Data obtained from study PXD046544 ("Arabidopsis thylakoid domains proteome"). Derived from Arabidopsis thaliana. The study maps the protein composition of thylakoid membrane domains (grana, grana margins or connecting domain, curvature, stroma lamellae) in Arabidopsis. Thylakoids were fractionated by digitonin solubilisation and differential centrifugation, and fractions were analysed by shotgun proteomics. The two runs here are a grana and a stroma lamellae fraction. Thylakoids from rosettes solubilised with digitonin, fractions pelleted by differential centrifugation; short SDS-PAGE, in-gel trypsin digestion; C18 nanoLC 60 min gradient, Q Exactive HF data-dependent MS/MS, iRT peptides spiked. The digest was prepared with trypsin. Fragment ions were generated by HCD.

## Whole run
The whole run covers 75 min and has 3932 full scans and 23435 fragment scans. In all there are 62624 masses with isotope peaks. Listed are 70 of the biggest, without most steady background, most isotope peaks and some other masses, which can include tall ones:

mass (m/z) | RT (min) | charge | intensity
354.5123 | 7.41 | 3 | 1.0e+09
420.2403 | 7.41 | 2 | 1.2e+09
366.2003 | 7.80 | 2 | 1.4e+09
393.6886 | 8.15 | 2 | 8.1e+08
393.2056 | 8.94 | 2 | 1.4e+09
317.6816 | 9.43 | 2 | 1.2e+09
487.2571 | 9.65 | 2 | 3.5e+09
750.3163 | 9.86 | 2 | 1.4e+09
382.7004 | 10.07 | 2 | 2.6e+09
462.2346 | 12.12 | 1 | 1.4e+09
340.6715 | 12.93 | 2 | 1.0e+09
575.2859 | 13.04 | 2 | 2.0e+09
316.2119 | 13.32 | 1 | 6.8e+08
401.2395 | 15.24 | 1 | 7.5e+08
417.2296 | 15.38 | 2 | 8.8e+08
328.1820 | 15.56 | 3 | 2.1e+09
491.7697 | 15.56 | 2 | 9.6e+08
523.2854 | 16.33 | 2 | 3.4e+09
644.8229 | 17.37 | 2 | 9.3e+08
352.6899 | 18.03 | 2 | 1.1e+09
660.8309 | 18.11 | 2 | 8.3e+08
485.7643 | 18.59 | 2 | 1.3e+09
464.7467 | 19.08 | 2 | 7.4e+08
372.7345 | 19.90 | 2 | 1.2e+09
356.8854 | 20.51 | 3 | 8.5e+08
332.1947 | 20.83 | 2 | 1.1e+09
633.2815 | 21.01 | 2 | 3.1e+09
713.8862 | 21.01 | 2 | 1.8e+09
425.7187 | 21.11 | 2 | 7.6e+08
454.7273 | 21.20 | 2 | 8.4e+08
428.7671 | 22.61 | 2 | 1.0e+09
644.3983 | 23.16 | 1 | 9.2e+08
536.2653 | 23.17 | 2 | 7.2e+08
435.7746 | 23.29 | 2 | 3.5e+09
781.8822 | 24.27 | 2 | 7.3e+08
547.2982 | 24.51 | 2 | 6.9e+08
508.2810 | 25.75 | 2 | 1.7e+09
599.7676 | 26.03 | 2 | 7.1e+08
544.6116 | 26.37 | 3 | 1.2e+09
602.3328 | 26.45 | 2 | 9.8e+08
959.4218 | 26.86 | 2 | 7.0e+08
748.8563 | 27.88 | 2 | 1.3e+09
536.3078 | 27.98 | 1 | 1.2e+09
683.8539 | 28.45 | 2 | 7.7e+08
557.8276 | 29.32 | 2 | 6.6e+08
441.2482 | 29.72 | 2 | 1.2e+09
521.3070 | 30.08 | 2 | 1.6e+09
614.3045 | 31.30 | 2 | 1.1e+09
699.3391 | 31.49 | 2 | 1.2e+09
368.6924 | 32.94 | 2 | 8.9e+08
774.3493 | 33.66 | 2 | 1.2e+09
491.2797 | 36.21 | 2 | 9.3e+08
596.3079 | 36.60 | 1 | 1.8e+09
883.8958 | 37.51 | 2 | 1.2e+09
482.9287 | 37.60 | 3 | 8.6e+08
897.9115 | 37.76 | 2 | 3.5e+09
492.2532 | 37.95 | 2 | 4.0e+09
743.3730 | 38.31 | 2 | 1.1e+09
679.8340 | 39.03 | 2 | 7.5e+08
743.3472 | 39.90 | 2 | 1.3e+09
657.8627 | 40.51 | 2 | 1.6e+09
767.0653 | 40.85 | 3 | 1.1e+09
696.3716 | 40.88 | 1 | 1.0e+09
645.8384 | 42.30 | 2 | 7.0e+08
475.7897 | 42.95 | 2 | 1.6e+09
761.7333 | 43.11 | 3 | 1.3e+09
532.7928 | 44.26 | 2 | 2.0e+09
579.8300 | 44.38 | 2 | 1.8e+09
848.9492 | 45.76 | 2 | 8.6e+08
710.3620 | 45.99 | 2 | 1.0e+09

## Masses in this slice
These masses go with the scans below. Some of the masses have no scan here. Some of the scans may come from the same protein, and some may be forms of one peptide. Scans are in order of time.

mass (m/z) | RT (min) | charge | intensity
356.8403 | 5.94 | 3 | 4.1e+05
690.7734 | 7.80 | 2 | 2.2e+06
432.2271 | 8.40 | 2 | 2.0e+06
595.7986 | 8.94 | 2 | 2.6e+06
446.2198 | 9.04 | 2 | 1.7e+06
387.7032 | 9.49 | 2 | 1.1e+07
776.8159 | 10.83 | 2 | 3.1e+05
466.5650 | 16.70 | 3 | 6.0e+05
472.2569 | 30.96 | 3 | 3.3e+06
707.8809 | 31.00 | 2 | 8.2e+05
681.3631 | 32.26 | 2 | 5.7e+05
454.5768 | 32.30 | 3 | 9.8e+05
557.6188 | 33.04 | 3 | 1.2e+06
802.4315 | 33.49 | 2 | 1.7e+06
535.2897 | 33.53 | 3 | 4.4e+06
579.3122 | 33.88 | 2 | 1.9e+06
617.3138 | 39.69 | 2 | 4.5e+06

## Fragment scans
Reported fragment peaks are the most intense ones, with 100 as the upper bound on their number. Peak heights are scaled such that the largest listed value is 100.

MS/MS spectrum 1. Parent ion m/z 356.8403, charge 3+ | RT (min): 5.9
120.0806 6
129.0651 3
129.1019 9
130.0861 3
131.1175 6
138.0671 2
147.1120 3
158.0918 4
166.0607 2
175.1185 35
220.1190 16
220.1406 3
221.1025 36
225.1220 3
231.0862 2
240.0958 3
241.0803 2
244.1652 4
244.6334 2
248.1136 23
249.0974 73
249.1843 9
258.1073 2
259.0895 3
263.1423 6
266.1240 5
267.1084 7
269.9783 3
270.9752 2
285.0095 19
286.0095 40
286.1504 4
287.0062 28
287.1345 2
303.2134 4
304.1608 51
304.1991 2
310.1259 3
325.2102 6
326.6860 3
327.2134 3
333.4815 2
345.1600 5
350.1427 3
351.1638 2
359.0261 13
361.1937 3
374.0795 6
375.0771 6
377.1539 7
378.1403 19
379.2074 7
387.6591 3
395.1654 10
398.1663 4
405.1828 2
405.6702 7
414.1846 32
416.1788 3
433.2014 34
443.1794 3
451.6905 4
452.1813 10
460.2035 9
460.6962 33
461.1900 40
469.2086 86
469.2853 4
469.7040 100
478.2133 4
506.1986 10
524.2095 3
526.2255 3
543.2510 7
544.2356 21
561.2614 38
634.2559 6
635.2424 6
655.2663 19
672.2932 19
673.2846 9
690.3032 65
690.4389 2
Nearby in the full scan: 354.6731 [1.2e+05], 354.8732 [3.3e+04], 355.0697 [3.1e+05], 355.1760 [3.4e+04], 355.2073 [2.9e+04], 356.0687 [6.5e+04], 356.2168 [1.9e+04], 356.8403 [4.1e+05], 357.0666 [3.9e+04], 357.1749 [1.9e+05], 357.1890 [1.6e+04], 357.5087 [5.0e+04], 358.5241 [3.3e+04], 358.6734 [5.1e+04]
Fragment assignments:
175.1185  y1 +R
304.1608  y2 +E
433.2014  y3 +E
561.2614  y4 +Q
690.3032  y5 +E
414.1846  y6++ +H
478.2133  y7++ +Q
379.2074  b3 +LQH
158.0918  y1-NH3
286.1504  y2-H2O
287.1345  y2-NH3
416.1788  y3-NH3
543.2510  y4-H2O
544.2356  y4-NH3
672.2932  y5-H2O
405.1828  y6-H2O++
405.6702  y6-NH3++
469.2086  y7-H2O++
469.7040  y7-NH3++
225.1220  b2-NH3
361.1937  b3-H2O
351.1638  prec-NH3+++
240.0958  internal EQ-H2O
241.0803  internal EE-H2O
249.0974  internal HE-H2O
258.1073  internal EQ
259.0895  internal EE
266.1240  internal QH
267.1084  internal HE
377.1539  internal QHE-H2O
395.1654  internal QHE
524.2095  internal HEQE
Interpretation: LQHEQEER
Certainty: almost certain
Other contenders: -

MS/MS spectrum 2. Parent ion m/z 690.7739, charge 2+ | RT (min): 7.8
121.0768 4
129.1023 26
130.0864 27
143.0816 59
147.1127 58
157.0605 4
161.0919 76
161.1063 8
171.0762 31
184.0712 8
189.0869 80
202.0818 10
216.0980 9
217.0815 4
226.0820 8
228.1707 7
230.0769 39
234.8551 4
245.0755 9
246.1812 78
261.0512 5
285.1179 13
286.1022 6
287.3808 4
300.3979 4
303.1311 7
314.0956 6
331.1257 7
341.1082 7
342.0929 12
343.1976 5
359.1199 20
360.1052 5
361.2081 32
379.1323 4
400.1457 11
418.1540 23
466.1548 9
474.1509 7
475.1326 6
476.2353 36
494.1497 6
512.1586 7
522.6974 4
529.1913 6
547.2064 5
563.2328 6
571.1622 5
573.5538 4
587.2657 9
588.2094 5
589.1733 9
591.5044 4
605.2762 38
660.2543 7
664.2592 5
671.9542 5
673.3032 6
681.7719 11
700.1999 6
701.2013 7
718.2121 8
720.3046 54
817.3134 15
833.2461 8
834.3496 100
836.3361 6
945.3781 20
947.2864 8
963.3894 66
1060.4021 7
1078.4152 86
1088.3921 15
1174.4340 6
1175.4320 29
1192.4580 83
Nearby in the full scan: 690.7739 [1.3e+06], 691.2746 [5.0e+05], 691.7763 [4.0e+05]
Fragment assignments:
147.1127  y1 +K
246.1812  y2 +V
361.2081  y3 +D
476.2353  y4 +D
605.2762  y5 +E
720.3046  y6 +D
834.3496  y7 +N
963.3894  y8 +E
1078.4152  y9 +D
1192.4580  y10 +N
189.0869  b2 +ST
303.1311  b3 +N
418.1540  b4 +D
129.1023  y1-H2O
130.0864  y1-NH3
228.1707  y2-H2O
343.1976  y3-H2O
587.2657  y5-H2O
817.3134  y7-NH3
945.3781  y8-H2O
1060.4021  y9-H2O
1175.4320  y10-NH3
171.0762  b2-H2O
285.1179  b3-H2O
286.1022  b3-NH3
400.1457  b4-H2O
529.1913  b5-H2O
161.0919  a2
681.7719  prec-H2O++
202.0818  internal ND-CO
216.0980  internal TN
217.0815  internal DE-CO
230.0769  internal ND
245.0755  internal DE
331.1257  internal TND
341.1082  internal NDE-H2O
342.0929  internal DED-H2O
359.1199  internal NDE
360.1052  internal DED
475.1326  internal DEDD
Interpretation: STNDENDEDDVK
Certainty: almost certain
Other contenders: -

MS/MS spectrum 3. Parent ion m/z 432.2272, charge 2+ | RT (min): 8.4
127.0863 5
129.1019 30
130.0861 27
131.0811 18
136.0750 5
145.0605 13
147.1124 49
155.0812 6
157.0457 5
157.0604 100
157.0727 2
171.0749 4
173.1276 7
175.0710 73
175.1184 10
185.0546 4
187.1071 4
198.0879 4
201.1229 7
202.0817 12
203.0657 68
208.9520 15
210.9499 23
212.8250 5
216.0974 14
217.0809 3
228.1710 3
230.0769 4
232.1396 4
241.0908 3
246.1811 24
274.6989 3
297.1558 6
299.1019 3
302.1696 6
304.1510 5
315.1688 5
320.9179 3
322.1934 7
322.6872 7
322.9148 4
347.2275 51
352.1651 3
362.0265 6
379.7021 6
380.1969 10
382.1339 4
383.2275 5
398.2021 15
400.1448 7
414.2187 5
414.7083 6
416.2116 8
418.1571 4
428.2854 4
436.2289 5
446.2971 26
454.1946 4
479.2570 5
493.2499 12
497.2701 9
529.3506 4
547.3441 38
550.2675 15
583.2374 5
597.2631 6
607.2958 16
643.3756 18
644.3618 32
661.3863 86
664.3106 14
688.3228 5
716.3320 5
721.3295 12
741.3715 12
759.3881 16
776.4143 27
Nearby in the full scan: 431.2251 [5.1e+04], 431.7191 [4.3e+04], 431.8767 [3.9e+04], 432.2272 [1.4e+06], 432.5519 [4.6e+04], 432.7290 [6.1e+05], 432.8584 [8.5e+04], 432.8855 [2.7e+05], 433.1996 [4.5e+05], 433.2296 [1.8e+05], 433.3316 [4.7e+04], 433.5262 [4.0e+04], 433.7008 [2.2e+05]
Fragment assignments:
147.1124  y1 +K
246.1811  y2 +V
347.2275  y3 +T
446.2971  y4 +V
547.3441  y5 +T
661.3863  y6 +N
776.4143  y7 +D
203.0657  b2 +SD
418.1571  b4 +NT
129.1019  y1-H2O
130.0861  y1-NH3
228.1710  y2-H2O
428.2854  y4-H2O
643.3756  y6-H2O
644.3618  y6-NH3
322.1934  y6-H2O++
322.6872  y6-NH3++
759.3881  y7-NH3
379.7021  y7-H2O++
380.1969  y7-NH3++
185.0546  b2-H2O
299.1019  b3-H2O
400.1448  b4-H2O
175.0710  a2
173.1276  internal TV-CO
198.0879  internal NT-H2O
201.1229  internal TV
202.0817  internal DN-CO
216.0974  internal NT
230.0769  internal DN
302.1696  internal TVT
416.2116  internal NTVT
Interpretation: SDNTVTVK
Certainty: almost certain
Other contenders: -

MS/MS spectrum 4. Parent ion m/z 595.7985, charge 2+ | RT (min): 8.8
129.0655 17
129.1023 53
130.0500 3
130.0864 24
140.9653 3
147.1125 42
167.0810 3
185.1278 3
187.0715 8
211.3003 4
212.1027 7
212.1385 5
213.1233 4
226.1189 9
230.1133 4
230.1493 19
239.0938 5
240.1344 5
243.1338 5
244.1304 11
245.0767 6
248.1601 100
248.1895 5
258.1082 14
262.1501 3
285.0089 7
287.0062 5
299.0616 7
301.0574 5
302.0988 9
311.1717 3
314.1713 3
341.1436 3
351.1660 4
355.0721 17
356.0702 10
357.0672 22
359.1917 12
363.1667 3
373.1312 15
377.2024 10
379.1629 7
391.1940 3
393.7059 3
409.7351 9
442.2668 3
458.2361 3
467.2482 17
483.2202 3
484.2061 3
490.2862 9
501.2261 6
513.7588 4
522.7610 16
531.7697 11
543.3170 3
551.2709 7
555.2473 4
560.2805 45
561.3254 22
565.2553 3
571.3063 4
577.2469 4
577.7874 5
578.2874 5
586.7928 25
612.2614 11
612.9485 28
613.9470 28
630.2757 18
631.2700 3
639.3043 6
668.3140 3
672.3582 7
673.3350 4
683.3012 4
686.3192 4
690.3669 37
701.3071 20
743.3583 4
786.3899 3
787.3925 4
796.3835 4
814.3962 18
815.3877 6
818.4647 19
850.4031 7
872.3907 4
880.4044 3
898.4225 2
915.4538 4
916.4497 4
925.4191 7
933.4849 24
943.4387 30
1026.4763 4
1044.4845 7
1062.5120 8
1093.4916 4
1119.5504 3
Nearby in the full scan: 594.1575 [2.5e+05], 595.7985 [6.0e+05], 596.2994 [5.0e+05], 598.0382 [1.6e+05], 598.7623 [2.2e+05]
Fragment assignments:
147.1125  y1 +K
248.1601  y2 +T
377.2024  y3 +E
490.2862  y4 +L
561.3254  y5 +A
690.3669  y6 +E
818.4647  y7 +K
409.7351  y7++
933.4849  y8 +D
467.2482  y8++
531.7697  y9++ +E
1119.5504  y10 +G
560.2805  y10++
129.0655  b2 +AG
258.1082  b3 +E
373.1312  b4 +D
501.2261  b5 +K
630.2757  b6 +E
701.3071  b7 +A
814.3962  b8 +L
943.4387  b9 +E
1044.4845  b10 +T
129.1023  y1-H2O
130.0864  y1-NH3
230.1493  y2-H2O
359.1917  y3-H2O
543.3170  y5-H2O
672.3582  y6-H2O
673.3350  y6-NH3
458.2361  y8-H2O++
522.7610  y9-H2O++
551.2709  y10-H2O++
483.2202  b5-H2O
484.2061  b5-NH3
612.2614  b6-H2O
683.3012  b7-H2O
796.3835  b8-H2O
925.4191  b9-H2O
1026.4763  b10-H2O
230.1133  a3
586.7928  prec-H2O++
185.1278  internal AL
187.0715  internal GE
243.1338  internal LE
244.1304  internal DK
245.0767  internal ED
302.0988  internal GED
314.1713  internal EAL
442.2668  internal KEAL
Interpretation: AGEDKEALETK
Certainty: almost certain
Other contenders: -

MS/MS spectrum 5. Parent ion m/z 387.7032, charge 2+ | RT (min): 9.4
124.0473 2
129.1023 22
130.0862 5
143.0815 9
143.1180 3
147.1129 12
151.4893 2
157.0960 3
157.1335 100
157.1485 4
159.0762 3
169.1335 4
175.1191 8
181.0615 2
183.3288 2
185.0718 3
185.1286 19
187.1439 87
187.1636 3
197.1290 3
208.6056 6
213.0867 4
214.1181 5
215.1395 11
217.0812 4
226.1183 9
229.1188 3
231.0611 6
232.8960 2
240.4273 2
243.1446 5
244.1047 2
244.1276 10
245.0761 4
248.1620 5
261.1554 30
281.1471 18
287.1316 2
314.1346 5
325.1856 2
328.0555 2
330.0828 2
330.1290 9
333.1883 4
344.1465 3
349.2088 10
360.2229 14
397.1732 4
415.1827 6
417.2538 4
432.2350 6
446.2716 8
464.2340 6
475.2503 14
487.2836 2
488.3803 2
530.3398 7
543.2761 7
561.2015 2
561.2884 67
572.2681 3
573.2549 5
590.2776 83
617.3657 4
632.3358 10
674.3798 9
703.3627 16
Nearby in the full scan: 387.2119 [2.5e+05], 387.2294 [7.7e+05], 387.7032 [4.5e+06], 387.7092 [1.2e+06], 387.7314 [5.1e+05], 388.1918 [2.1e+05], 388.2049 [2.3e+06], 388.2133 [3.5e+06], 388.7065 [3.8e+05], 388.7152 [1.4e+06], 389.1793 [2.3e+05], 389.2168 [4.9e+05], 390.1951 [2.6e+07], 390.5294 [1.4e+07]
Fragment assignments:
147.1129  y1 +K
261.1554  y2 +N
360.2229  y3 +V
475.2503  y4 +D
590.2776  y5 +D
703.3627  y6 +L
185.1286  b2 +AL
415.1827  b4 +DD
129.1023  y1-H2O
130.0862  y1-NH3
243.1446  y2-H2O
244.1276  y2-NH3
572.2681  y5-H2O
573.2549  y5-NH3
287.1316  y5-NH3++
397.1732  b4-H2O
157.1335  a2
214.1181  internal VN
229.1188  internal LD
231.0611  internal DD
330.1290  internal DDV
344.1465  internal LDD
Interpretation: ALDDVNK
Certainty: almost certain
Other contenders: -

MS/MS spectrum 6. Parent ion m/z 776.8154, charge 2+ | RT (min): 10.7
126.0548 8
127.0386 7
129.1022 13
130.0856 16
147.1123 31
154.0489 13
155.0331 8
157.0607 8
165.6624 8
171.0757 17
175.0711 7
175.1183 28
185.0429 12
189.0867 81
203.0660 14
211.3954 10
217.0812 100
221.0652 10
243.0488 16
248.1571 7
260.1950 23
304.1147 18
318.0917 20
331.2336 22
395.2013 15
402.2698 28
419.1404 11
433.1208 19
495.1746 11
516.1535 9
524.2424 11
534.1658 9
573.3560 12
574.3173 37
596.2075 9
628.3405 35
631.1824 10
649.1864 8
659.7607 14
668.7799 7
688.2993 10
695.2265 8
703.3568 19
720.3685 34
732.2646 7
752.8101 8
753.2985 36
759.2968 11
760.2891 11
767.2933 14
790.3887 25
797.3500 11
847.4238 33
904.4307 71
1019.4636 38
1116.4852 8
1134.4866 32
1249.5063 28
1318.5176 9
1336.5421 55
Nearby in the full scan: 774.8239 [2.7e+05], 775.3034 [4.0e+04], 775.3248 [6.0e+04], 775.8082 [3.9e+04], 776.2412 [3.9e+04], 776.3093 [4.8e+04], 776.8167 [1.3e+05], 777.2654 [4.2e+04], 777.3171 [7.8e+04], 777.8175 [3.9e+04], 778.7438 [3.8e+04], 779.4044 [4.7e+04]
Fragment assignments:
147.1123  y1 +K
260.1950  y2 +I
331.2336  y3 +A
402.2698  y4 +A
574.3173  y6 +GD
703.3568  y7 +E
790.3887  y8 +S
847.4238  y9 +G
904.4307  y10 +G
1019.4636  y11 +D
1134.4866  y12 +D
1249.5063  y13 +D
1336.5421  y14 +S
668.7799  y14++
217.0812  b2 +SE
304.1147  b3 +S
419.1404  b4 +D
534.1658  b5 +D
649.1864  b6 +D
129.1022  y1-H2O
130.0856  y1-NH3
1116.4852  y12-H2O
1318.5176  y14-H2O
659.7607  y14-H2O++
516.1535  b5-H2O
631.1824  b6-H2O
189.0867  a2
175.0711  internal SD-CO
203.0660  internal SD
318.0917  internal SDD
433.1208  internal SDDD
Interpretation: SESDDDGGSEGDAAIK
Certainty: almost certain
Other contenders: -

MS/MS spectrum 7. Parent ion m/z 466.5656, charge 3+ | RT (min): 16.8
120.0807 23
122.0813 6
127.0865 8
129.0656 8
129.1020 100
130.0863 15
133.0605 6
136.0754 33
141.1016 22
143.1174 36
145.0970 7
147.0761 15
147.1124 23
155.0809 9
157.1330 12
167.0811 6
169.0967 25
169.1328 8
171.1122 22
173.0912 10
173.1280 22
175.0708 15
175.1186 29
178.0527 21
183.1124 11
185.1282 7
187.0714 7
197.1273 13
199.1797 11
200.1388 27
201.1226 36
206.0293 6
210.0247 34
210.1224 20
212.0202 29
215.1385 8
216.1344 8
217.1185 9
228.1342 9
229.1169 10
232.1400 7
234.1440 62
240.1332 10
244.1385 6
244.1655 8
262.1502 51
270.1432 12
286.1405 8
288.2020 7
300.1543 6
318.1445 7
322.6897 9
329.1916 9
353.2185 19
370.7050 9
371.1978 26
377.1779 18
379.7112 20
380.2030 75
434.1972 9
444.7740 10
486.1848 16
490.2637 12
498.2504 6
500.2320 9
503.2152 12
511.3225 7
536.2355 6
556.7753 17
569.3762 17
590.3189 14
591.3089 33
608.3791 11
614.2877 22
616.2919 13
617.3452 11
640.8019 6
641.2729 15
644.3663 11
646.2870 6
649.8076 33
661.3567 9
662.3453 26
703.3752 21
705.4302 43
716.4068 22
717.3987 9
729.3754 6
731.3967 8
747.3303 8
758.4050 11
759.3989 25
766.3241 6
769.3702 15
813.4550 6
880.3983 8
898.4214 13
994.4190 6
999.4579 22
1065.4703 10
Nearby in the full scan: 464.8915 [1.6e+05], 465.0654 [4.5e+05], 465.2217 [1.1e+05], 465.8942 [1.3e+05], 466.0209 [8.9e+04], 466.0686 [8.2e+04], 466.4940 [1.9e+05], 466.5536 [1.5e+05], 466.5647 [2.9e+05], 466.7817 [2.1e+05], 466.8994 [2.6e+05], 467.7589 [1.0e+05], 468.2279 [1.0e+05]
Fragment assignments:
147.1124  y1 +K
234.1440  y2 +S
641.2729  y5 +YED
769.3702  y6 +K
999.4579  y8 +TE
500.2320  y8++
556.7753  y9++ +L
614.2877  y10++ +D
649.8076  y11++ +A
171.1122  b2 +VA
286.1405  b3 +D
129.1020  y1-H2O
130.0863  y1-NH3
216.1344  y2-H2O
217.1185  y2-NH3
880.3983  y7-H2O
640.8019  y11-H2O++
143.1174  a2
300.1543  internal ADL
536.2355  internal KYED
136.0754  Y immonium
Interpretation: VADLTEKYEDSK
Certainty: almost certain
Other contenders: -

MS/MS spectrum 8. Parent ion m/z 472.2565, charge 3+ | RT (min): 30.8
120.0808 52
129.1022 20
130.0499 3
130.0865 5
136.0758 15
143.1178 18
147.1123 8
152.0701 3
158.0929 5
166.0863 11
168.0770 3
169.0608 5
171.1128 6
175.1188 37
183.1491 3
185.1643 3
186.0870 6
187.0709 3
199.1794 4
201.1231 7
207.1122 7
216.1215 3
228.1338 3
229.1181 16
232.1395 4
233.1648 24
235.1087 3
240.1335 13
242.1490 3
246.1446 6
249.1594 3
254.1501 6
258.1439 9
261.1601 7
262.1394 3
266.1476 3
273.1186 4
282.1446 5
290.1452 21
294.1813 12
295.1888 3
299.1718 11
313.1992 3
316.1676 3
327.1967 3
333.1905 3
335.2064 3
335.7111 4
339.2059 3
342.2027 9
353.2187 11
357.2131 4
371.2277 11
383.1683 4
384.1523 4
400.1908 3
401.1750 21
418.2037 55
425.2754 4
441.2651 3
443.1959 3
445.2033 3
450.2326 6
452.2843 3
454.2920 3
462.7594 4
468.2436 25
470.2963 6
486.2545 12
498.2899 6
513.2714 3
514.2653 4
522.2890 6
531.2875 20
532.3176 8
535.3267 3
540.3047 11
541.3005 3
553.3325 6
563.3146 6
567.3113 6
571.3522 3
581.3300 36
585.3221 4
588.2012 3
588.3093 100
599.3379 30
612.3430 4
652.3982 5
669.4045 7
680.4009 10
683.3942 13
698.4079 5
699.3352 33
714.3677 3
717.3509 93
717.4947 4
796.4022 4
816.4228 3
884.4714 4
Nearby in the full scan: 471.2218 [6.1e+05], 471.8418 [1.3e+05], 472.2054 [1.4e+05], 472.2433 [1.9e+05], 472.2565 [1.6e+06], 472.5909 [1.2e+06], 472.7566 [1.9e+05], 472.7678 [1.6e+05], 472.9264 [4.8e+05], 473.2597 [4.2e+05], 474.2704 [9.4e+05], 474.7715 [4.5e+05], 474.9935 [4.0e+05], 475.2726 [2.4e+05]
Fragment assignments:
175.1188  y1 +R
290.1452  y2 +D
418.2037  y3 +Q
531.2875  y4 +L
266.1476  y4++
588.3093  y5 +G
717.3509  y6 +E
816.4228  y7 +V
258.1439  b2 +EK
371.2277  b3 +L
486.2545  b4 +D
599.3379  b5 +L
698.4079  b6 +V
884.4714  b8 +EG
563.3146  b10++ +LQ
158.0929  y1-NH3
273.1186  y2-NH3
400.1908  y3-H2O
401.1750  y3-NH3
513.2714  y4-H2O
514.2653  y4-NH3
699.3352  y6-H2O
240.1335  b2-H2O
353.2187  b3-H2O
468.2436  b4-H2O
581.3300  b5-H2O
680.4009  b6-H2O
143.1178  internal GL-CO
169.0608  internal EG-H2O
171.1128  internal GL
187.0709  internal EG
201.1231  internal LD-CO
229.1181  internal LD
242.1490  internal LQ
299.1718  internal GLQ
342.2027  internal LDL
357.2131  internal KLD
470.2963  internal KLDL
Interpretation: EKLDLVEGLQDR
Certainty: almost certain
Other contenders: -

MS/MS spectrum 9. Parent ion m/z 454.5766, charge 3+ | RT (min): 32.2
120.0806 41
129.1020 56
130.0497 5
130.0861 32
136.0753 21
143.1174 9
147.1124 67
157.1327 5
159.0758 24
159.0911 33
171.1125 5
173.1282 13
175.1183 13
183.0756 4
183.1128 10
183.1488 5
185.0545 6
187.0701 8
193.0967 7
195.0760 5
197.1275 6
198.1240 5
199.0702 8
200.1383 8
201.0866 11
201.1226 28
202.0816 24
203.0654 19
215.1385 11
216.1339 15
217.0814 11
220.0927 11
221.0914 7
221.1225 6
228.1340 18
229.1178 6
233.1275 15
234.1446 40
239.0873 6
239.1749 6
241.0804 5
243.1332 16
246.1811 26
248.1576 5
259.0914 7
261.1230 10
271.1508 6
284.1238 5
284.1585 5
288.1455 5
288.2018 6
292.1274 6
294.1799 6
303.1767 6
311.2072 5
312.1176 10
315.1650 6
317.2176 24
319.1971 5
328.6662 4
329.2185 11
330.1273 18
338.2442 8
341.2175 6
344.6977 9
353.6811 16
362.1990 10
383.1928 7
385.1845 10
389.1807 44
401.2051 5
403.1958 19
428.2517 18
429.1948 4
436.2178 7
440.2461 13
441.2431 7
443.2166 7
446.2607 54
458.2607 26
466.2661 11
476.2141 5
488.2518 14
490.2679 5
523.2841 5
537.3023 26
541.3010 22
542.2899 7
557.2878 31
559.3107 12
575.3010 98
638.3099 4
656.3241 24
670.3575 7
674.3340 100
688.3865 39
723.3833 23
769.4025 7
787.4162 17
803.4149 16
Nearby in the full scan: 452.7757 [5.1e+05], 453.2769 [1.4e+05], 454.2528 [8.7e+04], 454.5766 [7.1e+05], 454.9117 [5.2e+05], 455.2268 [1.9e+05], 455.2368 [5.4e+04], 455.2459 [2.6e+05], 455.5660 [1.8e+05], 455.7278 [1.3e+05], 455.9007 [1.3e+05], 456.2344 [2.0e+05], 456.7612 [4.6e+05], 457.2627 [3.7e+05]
Fragment assignments:
147.1124  y1 +K
246.1811  y2 +V
317.2176  y3 +A
446.2607  y4 +E
575.3010  y5 +E
688.3865  y6 +L
344.6977  y6++
803.4149  y7 +D
216.1339  b2 +KS
329.2185  b3 +L
458.2607  b4 +E
559.3107  b5 +T
674.3340  b6 +D
787.4162  b7 +L
129.1020  y1-H2O
130.0861  y1-NH3
428.2517  y4-H2O
557.2878  y5-H2O
198.1240  b2-H2O
311.2072  b3-H2O
440.2461  b4-H2O
221.1225  b4-NH3++
541.3010  b5-H2O
271.1508  b5-H2O++
656.3241  b6-H2O
328.6662  b6-H2O++
769.4025  b7-H2O
143.1174  internal AV-CO
171.1125  internal AV
173.1282  internal SL-CO
183.0756  internal EA-H2O
183.1128  internal SL-H2O
199.0702  internal TD-H2O
201.0866  internal EA
201.1226  internal SL
215.1385  internal LE-CO
217.0814  internal TD
229.1178  internal DL
241.0804  internal EE-H2O
243.1332  internal LE
259.0914  internal EE
312.1176  internal EEA-H2O
330.1273  internal EEA
429.1948  internal EEAV
443.2166  internal LEEA
Interpretation: KSLETDLEEAVK
Certainty: almost certain
Other contenders: -

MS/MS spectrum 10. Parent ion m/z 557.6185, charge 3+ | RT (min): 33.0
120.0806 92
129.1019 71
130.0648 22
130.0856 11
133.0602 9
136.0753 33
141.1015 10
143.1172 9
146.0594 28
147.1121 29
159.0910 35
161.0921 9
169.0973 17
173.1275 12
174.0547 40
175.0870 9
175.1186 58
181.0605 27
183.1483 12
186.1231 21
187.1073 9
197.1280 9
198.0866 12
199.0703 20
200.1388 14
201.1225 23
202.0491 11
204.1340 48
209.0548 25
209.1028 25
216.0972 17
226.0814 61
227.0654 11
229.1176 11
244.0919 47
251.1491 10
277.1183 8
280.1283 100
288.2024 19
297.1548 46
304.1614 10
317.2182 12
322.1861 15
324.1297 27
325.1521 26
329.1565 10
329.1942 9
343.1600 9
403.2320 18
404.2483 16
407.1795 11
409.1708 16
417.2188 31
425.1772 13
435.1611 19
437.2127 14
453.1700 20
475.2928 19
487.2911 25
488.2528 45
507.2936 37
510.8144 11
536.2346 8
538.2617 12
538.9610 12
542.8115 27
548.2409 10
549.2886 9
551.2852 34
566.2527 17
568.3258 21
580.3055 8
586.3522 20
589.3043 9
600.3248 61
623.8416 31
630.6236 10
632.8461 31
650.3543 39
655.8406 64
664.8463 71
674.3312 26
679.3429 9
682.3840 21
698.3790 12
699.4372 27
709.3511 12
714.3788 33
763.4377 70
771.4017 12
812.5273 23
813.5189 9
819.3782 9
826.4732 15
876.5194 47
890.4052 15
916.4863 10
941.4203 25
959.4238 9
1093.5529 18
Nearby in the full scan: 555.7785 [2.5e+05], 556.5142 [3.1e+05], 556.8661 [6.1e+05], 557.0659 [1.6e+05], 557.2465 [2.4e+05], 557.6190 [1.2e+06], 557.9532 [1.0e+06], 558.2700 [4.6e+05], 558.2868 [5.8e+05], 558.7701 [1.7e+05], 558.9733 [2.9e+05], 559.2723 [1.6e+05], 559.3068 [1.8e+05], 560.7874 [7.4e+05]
Fragment assignments:
147.1121  y1 +K
204.1340  y2 +G
317.2182  y3 +L
404.2483  y4 +S
551.2852  y5 +M[+15.9949]
650.3543  y6 +V
763.4377  y7 +L
876.5194  y8 +I
507.2936  y9++ +H
542.8115  y10++ +A
600.3248  y11++ +D
664.8463  y12++ +E
714.3788  y13++ +V
771.4017  y14++ +N
244.0919  b2 +EN
343.1600  b3 +V
129.1019  y1-H2O
130.0856  y1-NH3
186.1231  y2-H2O
187.1073  y2-NH3
586.3522  y6-CH4SO
699.4372  y7-CH4SO
812.5273  y8-CH4SO
475.2928  y9-CH4SO++
510.8144  y10-CH4SO++
568.3258  y11-CH4SO++
632.8461  y12-CH4SO++
655.8406  y12-H2O++
682.3840  y13-CH4SO++
226.0814  b2-H2O
227.0654  b2-NH3
325.1521  b3-H2O
890.4052  b8-H2O
216.0972  a2
322.1861  internal AHI
324.1297  internal DAH
437.2127  internal DAHI
453.1700  internal EDAH
Interpretation: ENVEDAHILVM[+15.9949]SLGK
Certainty: almost certain
Other contenders: -

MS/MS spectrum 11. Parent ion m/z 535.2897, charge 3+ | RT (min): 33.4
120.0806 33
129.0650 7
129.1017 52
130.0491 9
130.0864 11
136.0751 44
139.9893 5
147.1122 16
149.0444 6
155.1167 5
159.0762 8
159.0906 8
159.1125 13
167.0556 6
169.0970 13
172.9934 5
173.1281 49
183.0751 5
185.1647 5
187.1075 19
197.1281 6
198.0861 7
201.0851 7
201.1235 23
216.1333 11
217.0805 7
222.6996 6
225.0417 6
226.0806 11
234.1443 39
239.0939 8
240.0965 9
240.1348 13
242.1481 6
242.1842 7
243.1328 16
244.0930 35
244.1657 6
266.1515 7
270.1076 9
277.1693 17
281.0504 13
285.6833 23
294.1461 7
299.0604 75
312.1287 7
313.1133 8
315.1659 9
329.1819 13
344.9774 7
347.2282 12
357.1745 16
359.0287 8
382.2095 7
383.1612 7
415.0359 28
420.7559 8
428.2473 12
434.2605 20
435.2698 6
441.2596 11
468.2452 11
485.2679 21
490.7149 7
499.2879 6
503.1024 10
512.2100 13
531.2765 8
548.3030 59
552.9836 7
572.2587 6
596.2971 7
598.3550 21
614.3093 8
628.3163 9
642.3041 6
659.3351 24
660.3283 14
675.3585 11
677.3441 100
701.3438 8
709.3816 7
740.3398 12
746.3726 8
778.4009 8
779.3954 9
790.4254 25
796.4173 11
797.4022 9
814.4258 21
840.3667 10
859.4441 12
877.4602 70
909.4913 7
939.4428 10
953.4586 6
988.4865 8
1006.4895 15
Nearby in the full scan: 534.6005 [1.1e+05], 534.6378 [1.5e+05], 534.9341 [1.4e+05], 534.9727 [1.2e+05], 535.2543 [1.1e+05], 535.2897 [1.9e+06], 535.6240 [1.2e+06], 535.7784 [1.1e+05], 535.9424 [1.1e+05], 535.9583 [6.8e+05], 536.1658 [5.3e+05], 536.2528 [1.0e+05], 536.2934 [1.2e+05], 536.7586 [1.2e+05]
Fragment assignments:
147.1122  y1 +K
234.1443  y2 +S
347.2282  y3 +L
434.2605  y4 +S
548.3030  y5 +N
677.3441  y6 +E
790.4254  y7 +L
877.4602  y8 +S
1006.4895  y9 +E
242.1842  b2 +LK
485.2679  b4 +DQ
598.3550  b5 +I
814.4258  b7 +ES
129.1017  y1-H2O
130.0864  y1-NH3
216.1333  y2-H2O
531.2765  y5-NH3
659.3351  y6-H2O
859.4441  y8-H2O
988.4865  y9-H2O
468.2452  b4-NH3
709.3816  b6-H2O
796.4173  b7-H2O
797.4022  b7-NH3
909.4913  b8-H2O
315.1659  internal NSL
357.1745  internal DQI
Interpretation: LKDQIESLENSLSK
Certainty: almost certain
Other contenders: -

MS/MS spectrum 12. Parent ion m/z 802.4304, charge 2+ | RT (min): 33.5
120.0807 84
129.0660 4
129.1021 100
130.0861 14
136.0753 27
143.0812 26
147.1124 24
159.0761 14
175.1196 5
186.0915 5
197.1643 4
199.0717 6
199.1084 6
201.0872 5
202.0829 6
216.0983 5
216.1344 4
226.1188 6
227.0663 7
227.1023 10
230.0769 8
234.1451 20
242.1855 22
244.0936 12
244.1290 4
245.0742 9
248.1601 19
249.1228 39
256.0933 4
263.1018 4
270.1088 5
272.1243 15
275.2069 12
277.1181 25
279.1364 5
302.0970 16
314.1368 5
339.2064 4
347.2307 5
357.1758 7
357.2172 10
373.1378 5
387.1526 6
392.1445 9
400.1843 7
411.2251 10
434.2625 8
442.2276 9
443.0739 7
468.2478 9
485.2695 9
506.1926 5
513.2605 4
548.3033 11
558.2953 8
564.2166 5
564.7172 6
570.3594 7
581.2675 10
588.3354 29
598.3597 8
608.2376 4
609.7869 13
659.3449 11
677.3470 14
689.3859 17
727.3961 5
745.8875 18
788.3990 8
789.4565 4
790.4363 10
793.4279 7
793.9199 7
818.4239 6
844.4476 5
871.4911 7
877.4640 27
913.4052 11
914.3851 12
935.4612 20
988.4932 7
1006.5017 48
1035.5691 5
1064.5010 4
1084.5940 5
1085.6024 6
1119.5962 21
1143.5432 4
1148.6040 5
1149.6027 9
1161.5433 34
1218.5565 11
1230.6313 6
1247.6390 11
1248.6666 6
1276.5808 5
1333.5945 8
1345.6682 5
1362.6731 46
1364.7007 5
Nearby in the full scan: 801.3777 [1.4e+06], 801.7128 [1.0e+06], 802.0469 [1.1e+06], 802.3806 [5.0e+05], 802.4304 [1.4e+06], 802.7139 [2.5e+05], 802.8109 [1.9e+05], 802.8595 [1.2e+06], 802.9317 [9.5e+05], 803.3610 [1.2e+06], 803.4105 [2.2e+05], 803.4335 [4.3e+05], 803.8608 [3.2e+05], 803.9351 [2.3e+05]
The same neutral mass as scan 11, in a different charge state and at about the same time. Recurring here: scan 11's y2, y3, y4, y5, y6, y7, y8 and y9.
Fragment assignments:
147.1124  y1 +K
234.1451  y2 +S
347.2307  y3 +L
434.2625  y4 +S
548.3033  y5 +N
677.3470  y6 +E
790.4363  y7 +L
877.4640  y8 +S
1006.5017  y9 +E
1119.5962  y10 +I
1247.6390  y11 +Q
1362.6731  y12 +D
745.8875  y13++ +K
242.1855  b2 +LK
357.2172  b3 +D
485.2695  b4 +Q
598.3597  b5 +I
727.3961  b6 +E
129.1021  y1-H2O
130.0861  y1-NH3
216.1344  y2-H2O
659.3449  y6-H2O
988.4932  y9-H2O
1230.6313  y11-NH3
1345.6682  y12-NH3
339.2064  b3-H2O
468.2478  b4-NH3
570.3594  a5
793.4279  prec-H2O++
793.9199  prec-NH3++
357.1758  internal DQI
Interpretation: LKDQIESLENSLSK
Certainty: almost certain
Other contenders: -

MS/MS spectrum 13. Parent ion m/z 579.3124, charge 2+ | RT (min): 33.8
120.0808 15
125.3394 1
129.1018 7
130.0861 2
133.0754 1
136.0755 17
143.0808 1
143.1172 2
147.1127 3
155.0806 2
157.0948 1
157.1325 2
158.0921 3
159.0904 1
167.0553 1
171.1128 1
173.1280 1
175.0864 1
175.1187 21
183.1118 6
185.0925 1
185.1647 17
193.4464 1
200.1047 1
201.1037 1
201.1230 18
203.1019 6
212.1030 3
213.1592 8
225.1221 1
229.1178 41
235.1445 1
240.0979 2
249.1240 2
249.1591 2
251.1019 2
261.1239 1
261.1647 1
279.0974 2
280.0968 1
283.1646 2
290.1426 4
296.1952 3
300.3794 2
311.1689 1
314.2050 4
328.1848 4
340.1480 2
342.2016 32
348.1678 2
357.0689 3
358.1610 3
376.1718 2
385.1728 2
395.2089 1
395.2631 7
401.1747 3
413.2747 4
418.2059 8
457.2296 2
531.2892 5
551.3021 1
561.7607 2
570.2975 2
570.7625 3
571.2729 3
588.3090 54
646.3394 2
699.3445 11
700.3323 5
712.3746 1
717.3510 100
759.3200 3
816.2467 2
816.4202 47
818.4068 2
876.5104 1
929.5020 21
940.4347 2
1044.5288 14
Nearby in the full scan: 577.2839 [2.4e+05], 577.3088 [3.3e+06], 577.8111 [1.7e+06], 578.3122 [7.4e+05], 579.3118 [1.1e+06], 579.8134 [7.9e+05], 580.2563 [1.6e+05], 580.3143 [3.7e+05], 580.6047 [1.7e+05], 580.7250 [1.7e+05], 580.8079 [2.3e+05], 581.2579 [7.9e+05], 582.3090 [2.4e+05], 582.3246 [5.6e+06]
Compared with scan 8, this peptide measures about 257.14 Da lighter. Shared peaks include scan 8's y1, y2, y3, y4, y5, y6 and y7. Moved by the same mass: scan 8's b4 to 229.1178 (b2 here), b5 to 342.2016 (b3 here).
Fragment assignments:
175.1187  y1 +R
290.1426  y2 +D
418.2059  y3 +Q
531.2892  y4 +L
588.3090  y5 +G
717.3510  y6 +E
816.4202  y7 +V
929.5020  y8 +L
1044.5288  y9 +D
229.1178  b2 +LD
342.2016  b3 +L
158.0921  y1-NH3
401.1747  y3-NH3
699.3445  y6-H2O
201.1230  a2
314.2050  a3
143.1172  internal GL-CO
171.1128  internal GL
185.1647  internal LV-CO
213.1592  internal LV
328.1848  internal DLV
457.2296  internal DLVE
Interpretation: LDLVEGLQDR
Certainty: almost certain
Other contenders: -

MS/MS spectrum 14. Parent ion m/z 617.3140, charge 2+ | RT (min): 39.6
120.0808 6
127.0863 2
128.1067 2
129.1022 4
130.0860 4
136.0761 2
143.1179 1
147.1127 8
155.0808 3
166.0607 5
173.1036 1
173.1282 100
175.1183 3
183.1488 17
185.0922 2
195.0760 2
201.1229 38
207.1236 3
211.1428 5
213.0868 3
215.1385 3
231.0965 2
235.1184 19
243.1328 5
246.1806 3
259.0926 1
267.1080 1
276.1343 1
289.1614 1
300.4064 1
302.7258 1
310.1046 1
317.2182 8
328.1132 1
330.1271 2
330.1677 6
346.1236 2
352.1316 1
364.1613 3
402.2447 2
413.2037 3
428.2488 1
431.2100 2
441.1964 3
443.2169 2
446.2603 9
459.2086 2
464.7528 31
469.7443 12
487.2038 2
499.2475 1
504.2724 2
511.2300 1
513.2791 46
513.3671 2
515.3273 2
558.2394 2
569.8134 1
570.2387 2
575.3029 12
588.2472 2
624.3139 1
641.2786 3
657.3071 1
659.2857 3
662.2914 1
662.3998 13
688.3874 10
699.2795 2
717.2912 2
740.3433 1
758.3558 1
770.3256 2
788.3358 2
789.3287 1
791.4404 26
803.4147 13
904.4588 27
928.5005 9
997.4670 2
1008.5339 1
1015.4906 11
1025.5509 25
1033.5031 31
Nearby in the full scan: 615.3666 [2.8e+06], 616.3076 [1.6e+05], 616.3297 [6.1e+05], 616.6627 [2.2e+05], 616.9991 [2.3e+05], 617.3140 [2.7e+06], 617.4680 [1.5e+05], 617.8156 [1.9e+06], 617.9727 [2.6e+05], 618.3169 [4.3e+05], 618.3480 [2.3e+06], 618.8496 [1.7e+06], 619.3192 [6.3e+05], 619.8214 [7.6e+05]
Against scan 9, the neutral mass is about 128.09 Da lighter. Recurring here: scan 9's y1, y2, y3, y4, y5, y6 and y7. Moved by the same mass: that scan's b3 to 201.1229 (b2 here), b4 to 330.1677 (b3 here), b5 to 431.2100 (b4 here).
Fragment assignments:
147.1127  y1 +K
246.1806  y2 +V
317.2182  y3 +A
446.2603  y4 +E
575.3029  y5 +E
688.3874  y6 +L
803.4147  y7 +D
904.4588  y8 +T
1033.5031  y9 +E
201.1229  b2 +SL
330.1677  b3 +E
431.2100  b4 +T
129.1022  y1-H2O
130.0860  y1-NH3
428.2488  y4-H2O
1015.4906  y9-H2O
413.2037  b4-H2O
173.1282  a2
213.0868  internal ET-H2O
215.1385  internal LE-CO
231.0965  internal ET
243.1328  internal LE
259.0926  internal EE
328.1132  internal ETD-H2O
330.1271  internal EEA
346.1236  internal ETD
459.2086  internal LETD
487.2038  internal DLEE
Interpretation: SLETDLEEAVK
Certainty: almost certain
Other contenders: -

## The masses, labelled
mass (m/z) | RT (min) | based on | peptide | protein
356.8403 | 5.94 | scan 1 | LQHEQEER | MFP1
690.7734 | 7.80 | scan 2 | STNDENDEDDVK | VTT domain-containing protein (A0A654EHA0)
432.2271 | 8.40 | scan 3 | SDNTVTVK | MFP1
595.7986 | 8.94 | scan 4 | AGEDKEALETK | MFP1
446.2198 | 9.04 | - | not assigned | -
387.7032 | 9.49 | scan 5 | ALDDVNK | MFP1
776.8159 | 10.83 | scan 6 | SESDDDGGSEGDAAIK | VTT domain-containing protein (A0A654EHA0)
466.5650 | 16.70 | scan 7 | VADLTEKYEDSK | MFP1
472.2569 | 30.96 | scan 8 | EKLDLVEGLQDR | MFP1
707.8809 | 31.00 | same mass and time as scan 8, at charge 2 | EKLDLVEGLQDR | MFP1
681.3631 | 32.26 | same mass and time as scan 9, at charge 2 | KSLETDLEEAVK | MFP1
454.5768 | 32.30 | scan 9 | KSLETDLEEAVK | MFP1
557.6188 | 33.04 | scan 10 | ENVEDAHILVM[+15.9949]SLGK | MFP1
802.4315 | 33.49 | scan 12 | LKDQIESLENSLSK | MFP1
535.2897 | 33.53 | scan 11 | LKDQIESLENSLSK | MFP1
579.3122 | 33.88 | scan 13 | LDLVEGLQDR | MFP1
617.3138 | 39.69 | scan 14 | SLETDLEEAVK | MFP1

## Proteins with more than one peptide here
- Scans 1, 3, 4, 5, 7, 8, 9, 10, 11, 12, 13 and 14: 11 peptides of MAR-binding filament-like protein 1 (MFP1, Q9LW85). These scans cover residues 183-190, 232-256, 259-270, 404-410, 415-426, 588-599, 648-662 and 707-714 of its 726 residues.
- Scans 2 and 6: 2 peptides of VTT domain-containing protein (AN1_LOCUS2426, A0A654EHA0). These scans cover residues 80-107 of its 344 residues.